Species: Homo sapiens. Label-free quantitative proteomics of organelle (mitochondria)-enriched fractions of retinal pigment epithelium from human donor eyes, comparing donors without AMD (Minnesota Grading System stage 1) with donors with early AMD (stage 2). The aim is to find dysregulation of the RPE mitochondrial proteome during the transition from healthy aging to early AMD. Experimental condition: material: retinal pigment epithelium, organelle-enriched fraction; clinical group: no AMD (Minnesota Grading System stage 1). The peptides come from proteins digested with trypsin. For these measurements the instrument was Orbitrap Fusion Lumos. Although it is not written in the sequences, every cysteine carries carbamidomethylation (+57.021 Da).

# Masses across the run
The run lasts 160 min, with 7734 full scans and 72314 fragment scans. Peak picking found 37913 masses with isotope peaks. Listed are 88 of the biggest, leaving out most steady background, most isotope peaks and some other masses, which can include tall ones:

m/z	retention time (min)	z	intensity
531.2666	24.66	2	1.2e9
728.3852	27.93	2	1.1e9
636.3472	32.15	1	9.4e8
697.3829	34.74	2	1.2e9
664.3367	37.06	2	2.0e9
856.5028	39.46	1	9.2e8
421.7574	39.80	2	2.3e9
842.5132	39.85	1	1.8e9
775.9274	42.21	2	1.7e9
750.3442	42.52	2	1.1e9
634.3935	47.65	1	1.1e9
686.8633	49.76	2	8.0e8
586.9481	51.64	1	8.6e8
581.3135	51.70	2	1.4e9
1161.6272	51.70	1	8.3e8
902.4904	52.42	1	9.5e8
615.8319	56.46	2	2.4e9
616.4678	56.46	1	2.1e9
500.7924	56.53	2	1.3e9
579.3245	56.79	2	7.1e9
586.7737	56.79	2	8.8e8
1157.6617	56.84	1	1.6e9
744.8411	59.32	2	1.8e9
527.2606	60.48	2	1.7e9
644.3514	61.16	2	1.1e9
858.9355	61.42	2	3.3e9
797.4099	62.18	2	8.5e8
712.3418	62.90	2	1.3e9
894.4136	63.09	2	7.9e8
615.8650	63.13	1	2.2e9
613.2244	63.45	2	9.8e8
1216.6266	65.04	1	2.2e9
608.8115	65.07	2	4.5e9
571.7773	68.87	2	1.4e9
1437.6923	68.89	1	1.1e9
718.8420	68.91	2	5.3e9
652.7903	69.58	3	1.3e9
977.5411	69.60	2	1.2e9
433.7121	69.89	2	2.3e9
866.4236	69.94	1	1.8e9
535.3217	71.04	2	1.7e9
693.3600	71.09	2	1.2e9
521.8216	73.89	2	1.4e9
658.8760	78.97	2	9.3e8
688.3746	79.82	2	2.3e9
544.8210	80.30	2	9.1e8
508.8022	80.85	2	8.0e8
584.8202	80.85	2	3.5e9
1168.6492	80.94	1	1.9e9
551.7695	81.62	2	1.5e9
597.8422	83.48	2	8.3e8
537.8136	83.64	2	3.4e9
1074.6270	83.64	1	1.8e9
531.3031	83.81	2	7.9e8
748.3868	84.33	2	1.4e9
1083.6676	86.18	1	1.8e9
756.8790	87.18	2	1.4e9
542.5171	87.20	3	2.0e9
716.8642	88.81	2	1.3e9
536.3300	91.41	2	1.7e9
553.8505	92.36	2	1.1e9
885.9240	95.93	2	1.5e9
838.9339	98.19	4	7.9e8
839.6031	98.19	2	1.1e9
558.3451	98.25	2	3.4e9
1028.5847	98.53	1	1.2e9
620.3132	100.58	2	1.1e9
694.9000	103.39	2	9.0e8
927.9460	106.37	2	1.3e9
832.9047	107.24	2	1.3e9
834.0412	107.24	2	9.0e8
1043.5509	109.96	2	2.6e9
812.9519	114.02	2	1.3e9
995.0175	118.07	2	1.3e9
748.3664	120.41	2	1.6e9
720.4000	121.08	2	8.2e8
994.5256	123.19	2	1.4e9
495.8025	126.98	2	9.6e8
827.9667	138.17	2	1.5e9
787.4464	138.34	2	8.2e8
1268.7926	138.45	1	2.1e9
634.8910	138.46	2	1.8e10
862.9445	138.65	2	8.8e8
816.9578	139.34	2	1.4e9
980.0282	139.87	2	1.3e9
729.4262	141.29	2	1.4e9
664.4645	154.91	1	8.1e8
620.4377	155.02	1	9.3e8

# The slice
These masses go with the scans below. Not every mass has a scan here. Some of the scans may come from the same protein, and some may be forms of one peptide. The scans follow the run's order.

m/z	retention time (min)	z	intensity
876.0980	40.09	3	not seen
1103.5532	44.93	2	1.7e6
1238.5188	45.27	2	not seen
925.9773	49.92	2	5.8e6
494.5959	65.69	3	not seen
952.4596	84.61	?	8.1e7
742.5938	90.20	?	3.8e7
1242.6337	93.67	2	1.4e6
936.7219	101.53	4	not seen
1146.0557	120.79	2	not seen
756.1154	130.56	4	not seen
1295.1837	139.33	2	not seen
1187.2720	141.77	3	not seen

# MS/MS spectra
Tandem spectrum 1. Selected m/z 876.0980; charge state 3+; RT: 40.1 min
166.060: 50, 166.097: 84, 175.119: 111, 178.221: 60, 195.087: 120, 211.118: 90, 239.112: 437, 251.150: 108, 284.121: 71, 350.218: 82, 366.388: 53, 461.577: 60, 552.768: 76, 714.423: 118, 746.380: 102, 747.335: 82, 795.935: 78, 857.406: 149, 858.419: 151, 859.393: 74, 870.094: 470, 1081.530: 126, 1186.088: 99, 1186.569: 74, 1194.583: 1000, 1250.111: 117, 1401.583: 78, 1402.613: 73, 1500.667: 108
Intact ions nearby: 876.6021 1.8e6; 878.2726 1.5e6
Assigned peaks: y_1 +R at 175.119; y_6 at 714.423; y_13²⁺ at 795.935; y_19²⁺ at 1081.530; y_21²⁺ +PE at 1194.583; b_2 +HT at 239.112; y_21-NH3²⁺ at 1186.088; a_2 at 211.118; p-H2O³⁺ at 870.094; internal PEG at 284.121
Interpretation: HTPEGQEAADRDEVYTIPNSLKR [60%] or none of these [40%]

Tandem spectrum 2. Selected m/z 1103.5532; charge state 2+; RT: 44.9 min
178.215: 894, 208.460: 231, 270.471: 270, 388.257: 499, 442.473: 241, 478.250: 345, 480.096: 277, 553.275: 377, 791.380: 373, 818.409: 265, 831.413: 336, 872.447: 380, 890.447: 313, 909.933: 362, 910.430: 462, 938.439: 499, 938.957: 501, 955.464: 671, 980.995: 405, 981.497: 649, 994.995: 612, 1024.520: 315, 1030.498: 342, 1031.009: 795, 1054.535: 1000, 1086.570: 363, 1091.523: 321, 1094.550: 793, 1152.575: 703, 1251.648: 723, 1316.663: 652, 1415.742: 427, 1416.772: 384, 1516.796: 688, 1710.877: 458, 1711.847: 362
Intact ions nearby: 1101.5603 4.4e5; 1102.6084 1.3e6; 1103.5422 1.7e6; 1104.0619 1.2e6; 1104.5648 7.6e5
Assigned peaks: y_4 at 388.257; y_8 at 818.409; y_9 +H at 955.464; y_10 +V at 1054.535; y_12 +YV at 1316.663; y_13 +V at 1415.742; y_14 +T at 1516.796; y_16 +GH at 1710.877; y_19²⁺ +ISH at 1024.520; b_6 at 553.275; b_8 +HT at 791.380; b_9 +V at 890.447; b_11 +YV at 1152.575; b_12 +V at 1251.648; b_17²⁺ at 909.933; b_18²⁺ +G at 938.439; b_19²⁺ +L at 994.995; b_20²⁺ +A at 1030.498; b_9-H2O at 872.447; p-H2O²⁺ at 1094.550; b_17²⁺+i at 910.430; b_20²⁺+i at 1031.009
Interpretation: TGISHGHTVYVVHD(-h2o)GFEGLAK [75%] or TGISHGHTVYVVHDGFE(-h2o)GLAK [10%] or none of these [15%]

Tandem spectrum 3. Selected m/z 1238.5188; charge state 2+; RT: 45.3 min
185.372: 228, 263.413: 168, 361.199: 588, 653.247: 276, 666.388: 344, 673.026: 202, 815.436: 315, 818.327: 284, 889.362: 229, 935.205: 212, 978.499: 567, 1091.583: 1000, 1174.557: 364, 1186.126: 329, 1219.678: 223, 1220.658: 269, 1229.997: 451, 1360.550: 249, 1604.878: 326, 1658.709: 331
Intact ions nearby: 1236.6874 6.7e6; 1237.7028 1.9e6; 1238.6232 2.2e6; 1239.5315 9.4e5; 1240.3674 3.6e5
Assigned peaks: y_2 +WR at 361.199; y_10 at 1360.550; y_13 +AVQ at 1658.709; b_8 at 818.327; b_9 +A at 889.362; b_7-H2O at 653.247; p-NH3²⁺ at 1229.997
Interpretation: SGCAASHFAVQECMAQHQDWR [60%] or none of these [40%]

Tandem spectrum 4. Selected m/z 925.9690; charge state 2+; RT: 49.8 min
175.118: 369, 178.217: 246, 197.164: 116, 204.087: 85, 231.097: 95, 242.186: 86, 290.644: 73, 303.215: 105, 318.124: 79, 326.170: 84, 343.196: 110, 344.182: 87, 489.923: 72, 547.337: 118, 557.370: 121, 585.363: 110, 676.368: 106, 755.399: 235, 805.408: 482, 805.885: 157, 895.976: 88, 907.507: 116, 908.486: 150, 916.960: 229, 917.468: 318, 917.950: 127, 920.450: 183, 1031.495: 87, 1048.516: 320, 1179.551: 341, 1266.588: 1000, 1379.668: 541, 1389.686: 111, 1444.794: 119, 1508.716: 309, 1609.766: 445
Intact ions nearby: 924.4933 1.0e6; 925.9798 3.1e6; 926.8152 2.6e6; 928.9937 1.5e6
Assigned peaks: y_1 +R at 175.118; y_2 +K at 303.215; y_4 +LM at 547.337; y_5 +E at 676.368; y_6 +E at 805.408; y_7 +D at 920.450; y_8 +Q at 1048.516; y_9 +M at 1179.551; y_10 +S at 1266.588; y_11 +L at 1379.668; y_12 +E at 1508.716; y_13 +T at 1609.766; b_2 +KL at 242.186; b_5 +TEL at 585.363; y_8-NH3 at 1031.495; a_5 at 557.370; p-H2O²⁺ at 916.960; p-NH3²⁺ at 917.468; internal TE at 231.097; internal LTE-H2O at 326.170; internal LTE at 344.182
Interpretation: KLTELSMQDEELMKR [99%]

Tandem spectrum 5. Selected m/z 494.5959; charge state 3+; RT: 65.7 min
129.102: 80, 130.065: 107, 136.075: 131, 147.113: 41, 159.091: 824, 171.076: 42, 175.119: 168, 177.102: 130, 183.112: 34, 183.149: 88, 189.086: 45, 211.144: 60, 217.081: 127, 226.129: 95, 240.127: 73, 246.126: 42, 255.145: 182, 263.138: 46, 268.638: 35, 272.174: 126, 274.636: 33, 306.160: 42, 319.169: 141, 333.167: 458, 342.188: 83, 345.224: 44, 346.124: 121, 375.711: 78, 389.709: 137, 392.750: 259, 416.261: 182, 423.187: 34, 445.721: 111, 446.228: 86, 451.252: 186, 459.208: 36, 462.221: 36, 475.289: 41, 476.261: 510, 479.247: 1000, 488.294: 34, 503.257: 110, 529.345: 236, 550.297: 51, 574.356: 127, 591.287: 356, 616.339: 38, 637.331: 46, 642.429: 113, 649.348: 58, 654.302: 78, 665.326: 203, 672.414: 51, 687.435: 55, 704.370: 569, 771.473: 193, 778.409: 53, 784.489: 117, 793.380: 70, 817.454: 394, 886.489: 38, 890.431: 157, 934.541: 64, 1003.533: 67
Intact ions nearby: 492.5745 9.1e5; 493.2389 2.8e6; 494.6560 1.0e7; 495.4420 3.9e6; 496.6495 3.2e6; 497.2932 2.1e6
Assigned peaks: y_1 +R at 175.119; y_2 +P at 272.174; y_4 +GF at 476.261; y_5 +D at 591.287; y_6 +L at 704.370; y_7 +L at 817.454; y_8 +W at 1003.533; b_3 +RGQ at 342.188; b_4 +H at 479.247; b_4²⁺ at 240.127; b_5 +W at 665.326; b_5²⁺ at 333.167; b_6 +L at 778.409; b_6²⁺ at 389.709; y_2-NH3 at 255.145; b_4-NH3 at 462.221; a_4 at 451.252; a_5 at 637.331; W immonium at 159.091
Interpretation: RGQHWLLDGFPR [99%]

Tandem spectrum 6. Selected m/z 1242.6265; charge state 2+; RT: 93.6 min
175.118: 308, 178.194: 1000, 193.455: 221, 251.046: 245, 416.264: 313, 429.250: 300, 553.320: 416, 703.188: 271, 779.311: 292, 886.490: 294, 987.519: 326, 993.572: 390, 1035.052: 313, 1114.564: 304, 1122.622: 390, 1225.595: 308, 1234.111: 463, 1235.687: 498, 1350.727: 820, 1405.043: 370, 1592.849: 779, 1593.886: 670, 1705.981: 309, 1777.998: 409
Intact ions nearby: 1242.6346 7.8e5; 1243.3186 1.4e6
Assigned peaks: y_1 +R at 175.118; y_4 +AGL at 416.264; y_5 +H at 553.320; y_9 at 993.572; y_10 +E at 1122.622; y_11 +I at 1235.687; y_12 +D at 1350.727; y_14 +NK at 1592.849; b_7 at 779.311; p-NH3²⁺ at 1234.111
Interpretation: TAEDYQALNKDIEAQLQHAGLR [90%]

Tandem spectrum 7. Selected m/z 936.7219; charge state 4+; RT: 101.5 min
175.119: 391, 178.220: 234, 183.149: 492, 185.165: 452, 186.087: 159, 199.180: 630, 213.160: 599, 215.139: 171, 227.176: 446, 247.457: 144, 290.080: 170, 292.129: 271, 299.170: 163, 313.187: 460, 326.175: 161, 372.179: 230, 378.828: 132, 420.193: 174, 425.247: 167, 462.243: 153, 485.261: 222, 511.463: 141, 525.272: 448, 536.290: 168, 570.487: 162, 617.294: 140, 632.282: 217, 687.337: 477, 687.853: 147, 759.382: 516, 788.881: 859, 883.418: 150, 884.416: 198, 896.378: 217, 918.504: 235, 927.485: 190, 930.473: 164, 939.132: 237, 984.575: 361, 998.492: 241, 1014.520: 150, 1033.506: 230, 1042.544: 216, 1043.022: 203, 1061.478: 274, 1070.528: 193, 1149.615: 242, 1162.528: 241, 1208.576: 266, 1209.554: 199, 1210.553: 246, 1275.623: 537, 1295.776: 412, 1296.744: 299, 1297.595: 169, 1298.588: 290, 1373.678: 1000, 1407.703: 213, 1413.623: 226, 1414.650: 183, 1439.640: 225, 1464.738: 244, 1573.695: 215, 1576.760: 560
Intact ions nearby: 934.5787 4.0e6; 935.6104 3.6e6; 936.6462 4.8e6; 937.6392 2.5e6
Assigned peaks: no assignments
Interpretation: unknown

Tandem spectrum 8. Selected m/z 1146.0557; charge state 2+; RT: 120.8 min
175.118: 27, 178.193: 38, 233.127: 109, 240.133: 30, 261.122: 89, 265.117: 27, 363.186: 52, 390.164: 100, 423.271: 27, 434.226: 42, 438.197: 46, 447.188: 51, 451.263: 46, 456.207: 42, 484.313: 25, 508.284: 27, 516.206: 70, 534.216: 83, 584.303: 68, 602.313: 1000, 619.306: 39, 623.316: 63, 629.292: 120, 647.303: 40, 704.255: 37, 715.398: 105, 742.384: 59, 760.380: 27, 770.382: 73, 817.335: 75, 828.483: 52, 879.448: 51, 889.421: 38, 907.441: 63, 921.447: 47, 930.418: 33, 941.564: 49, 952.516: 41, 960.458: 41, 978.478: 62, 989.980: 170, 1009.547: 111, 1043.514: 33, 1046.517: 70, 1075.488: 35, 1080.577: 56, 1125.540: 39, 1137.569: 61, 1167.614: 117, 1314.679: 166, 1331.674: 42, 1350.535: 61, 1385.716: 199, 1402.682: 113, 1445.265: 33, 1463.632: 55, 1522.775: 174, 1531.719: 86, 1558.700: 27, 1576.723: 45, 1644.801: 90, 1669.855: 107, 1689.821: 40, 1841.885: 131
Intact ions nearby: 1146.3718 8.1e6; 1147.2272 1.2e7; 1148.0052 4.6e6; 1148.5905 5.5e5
Assigned peaks: y_3 +SEK at 363.186; y_4 +A at 434.226; y_6 +PA at 602.313; y_7 +I at 715.398; y_8 +L at 828.483; y_9 +I at 941.564; y_12 +DCD at 1331.674; y_13 +A at 1402.682; y_14 +E at 1531.719; y_15 +L at 1644.801; y_16²⁺ +I at 879.448; b_2 +PY at 261.122; b_3 +E at 390.164; b_4 +G at 447.188; b_5 +S at 534.216; b_6 +I at 647.303; b_7 +L at 760.380; b_8 +E at 889.421; b_9 +A at 960.458; b_10 +D at 1075.488; b_12 +CD at 1350.535; b_13 +I at 1463.632; b_14 +L at 1576.723; b_15 +I at 1689.821; y_6-H2O at 584.303; b_5-H2O at 516.206; b_6-H2O at 629.292; b_7-H2O at 742.384; b_14-H2O at 1558.700; a_2 at 233.127; a_6 at 619.306; internal PAA at 240.133; internal PAASE at 456.207
Interpretation: PYEGSILEADCDILIPAASEK [99%]

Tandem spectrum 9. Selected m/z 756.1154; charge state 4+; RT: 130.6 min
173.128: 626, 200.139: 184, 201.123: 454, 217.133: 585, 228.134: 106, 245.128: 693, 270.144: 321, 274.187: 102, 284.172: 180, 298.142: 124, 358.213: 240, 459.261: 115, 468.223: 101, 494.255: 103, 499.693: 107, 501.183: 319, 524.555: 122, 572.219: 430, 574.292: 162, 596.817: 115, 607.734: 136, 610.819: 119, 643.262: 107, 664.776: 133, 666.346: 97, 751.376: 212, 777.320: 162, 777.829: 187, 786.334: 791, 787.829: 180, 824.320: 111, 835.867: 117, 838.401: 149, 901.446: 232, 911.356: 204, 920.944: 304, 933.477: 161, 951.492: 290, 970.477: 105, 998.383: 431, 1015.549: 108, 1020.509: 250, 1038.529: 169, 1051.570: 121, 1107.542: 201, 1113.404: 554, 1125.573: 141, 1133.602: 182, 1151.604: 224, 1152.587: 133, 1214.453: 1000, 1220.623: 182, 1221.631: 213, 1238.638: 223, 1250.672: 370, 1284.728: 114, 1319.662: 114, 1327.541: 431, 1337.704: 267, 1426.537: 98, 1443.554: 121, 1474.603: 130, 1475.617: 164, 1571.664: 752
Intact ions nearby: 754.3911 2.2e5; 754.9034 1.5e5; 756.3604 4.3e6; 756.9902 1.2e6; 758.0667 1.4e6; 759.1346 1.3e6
Assigned peaks: y_2 +HK at 284.172; y_6 at 824.320; y_7 +S at 911.356; y_8 +S at 998.383; y_8²⁺ at 499.693; y_9 +D at 1113.404; y_10 +T at 1214.453; y_10²⁺ at 607.734; y_11 +L at 1327.541; y_12 +F at 1474.603; y_13 +P at 1571.664; y_13²⁺ at 786.334; y_13³⁺ at 524.555; y_14²⁺ +V at 835.867; b_2 +LS at 201.123; b_9 at 951.492; b_11 +IS at 1151.604; b_12 +S at 1238.638; y_13-H2O²⁺ at 777.320; y_13-NH3²⁺ at 777.829; b_3-H2O at 270.144; b_9-H2O at 933.477; b_11-H2O at 1133.602; b_12-H2O at 1220.623; b_12-H2O²⁺ at 610.819; a_2 at 173.128; internal PF-CO at 217.133; internal PF at 245.128; internal PFL at 358.213; internal PFLT at 459.261; b_12-H2O+i at 1221.631; y_12+i at 1475.617
Interpretation: LSSIDGLHQISSIVPFLTDSSCCGYHK [98%]

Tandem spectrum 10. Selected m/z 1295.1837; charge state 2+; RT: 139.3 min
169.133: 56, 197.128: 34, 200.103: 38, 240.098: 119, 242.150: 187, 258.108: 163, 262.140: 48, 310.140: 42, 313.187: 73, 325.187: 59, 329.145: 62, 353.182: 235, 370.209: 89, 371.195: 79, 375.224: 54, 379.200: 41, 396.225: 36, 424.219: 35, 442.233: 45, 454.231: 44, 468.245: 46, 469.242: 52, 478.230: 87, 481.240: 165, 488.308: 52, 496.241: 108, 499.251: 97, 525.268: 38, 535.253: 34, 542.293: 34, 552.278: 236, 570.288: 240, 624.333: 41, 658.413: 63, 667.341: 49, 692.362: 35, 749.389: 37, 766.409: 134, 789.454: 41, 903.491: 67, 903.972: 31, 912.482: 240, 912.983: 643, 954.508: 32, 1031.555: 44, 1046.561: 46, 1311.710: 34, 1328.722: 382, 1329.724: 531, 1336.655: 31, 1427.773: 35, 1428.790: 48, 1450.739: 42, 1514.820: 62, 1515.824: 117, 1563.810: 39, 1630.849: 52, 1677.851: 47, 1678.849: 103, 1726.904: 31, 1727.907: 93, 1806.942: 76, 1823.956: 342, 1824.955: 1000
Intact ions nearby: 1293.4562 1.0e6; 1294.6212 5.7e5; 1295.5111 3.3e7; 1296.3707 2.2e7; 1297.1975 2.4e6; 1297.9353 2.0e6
Assigned peaks: y_2 +DK at 262.140; y_3 +L at 375.224; y_4 +L at 488.308; y_6 +GL at 658.413; y_7 +M at 789.454; y_8 +N at 903.491; y_9 +Q at 1031.555; y_12 +PSL at 1328.722; y_14 +SV at 1514.820; y_16 +PD at 1726.904; y_17 +P at 1823.956; y_17²⁺ at 912.482; b_2 +EQ at 258.108; b_3 +L at 371.195; b_4 +Q at 499.251; b_5 +A at 570.288; b_6 +P at 667.341; b_7 +V at 766.409; y_17-NH3 at 1806.942; y_17-NH3²⁺ at 903.972; b_2-H2O at 240.098; b_3-H2O at 353.182; b_4-H2O at 481.240; b_5-H2O at 552.278; b_7-NH3 at 749.389; a_5 at 542.293; internal PV-CO at 169.133; internal PV at 197.128; internal QA at 200.103; internal QL at 242.150; internal PPD at 310.140; internal LQA at 313.187; internal QLQ at 370.209; internal QAPV at 396.225; internal PPDSV at 496.241; y_12+i at 1329.724
Interpretation: EQLQAPVPPDSVPSLQNMGLLLDK [99%]

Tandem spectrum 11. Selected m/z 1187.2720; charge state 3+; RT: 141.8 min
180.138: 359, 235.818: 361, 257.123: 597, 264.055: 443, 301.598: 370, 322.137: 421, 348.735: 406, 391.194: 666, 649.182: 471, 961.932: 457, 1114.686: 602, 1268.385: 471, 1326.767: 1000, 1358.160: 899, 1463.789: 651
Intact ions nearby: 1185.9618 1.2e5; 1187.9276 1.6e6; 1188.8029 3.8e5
Assigned peaks: y_10 at 1114.686; y_12 +PD at 1326.767; b_3 +YVQ at 391.194; b_23²⁺ at 1358.160
Interpretation: YVQQVQVSCFNELEVCIHPDGVIPVLTFLR [60%] or none of these [40%]

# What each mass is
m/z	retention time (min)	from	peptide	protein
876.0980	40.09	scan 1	HTPEGQEAADRDEVYTIPNSLKR (uncertain)	MFAP3L, if the peptide is right
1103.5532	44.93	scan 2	TGISHGHTVYVVHD(-h2o)GFEGLAK (site uncertain)	PFKL
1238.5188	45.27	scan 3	SGCAASHFAVQECMAQHQDWR (uncertain)	COA4, if the peptide is right
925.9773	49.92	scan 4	KLTELSMQDEELMKR	TIMM10
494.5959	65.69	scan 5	RGQHWLLDGFPR	AK4
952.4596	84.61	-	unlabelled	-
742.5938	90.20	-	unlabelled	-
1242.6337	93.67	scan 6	TAEDYQALNKDIEAQLQHAGLR	H6PD
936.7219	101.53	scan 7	unlabelled	-
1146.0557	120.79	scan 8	PYEGSILEADCDILIPAASEK	GLUD1
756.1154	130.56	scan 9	LSSIDGLHQISSIVPFLTDSSCCGYHK	SEL1L3
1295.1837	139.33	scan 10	EQLQAPVPPDSVPSLQNMGLLLDK	PBXIP1
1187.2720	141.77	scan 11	YVQQVQVSCFNELEVCIHPDGVIPVLTFLR (uncertain)	NDUFS3, if the peptide is right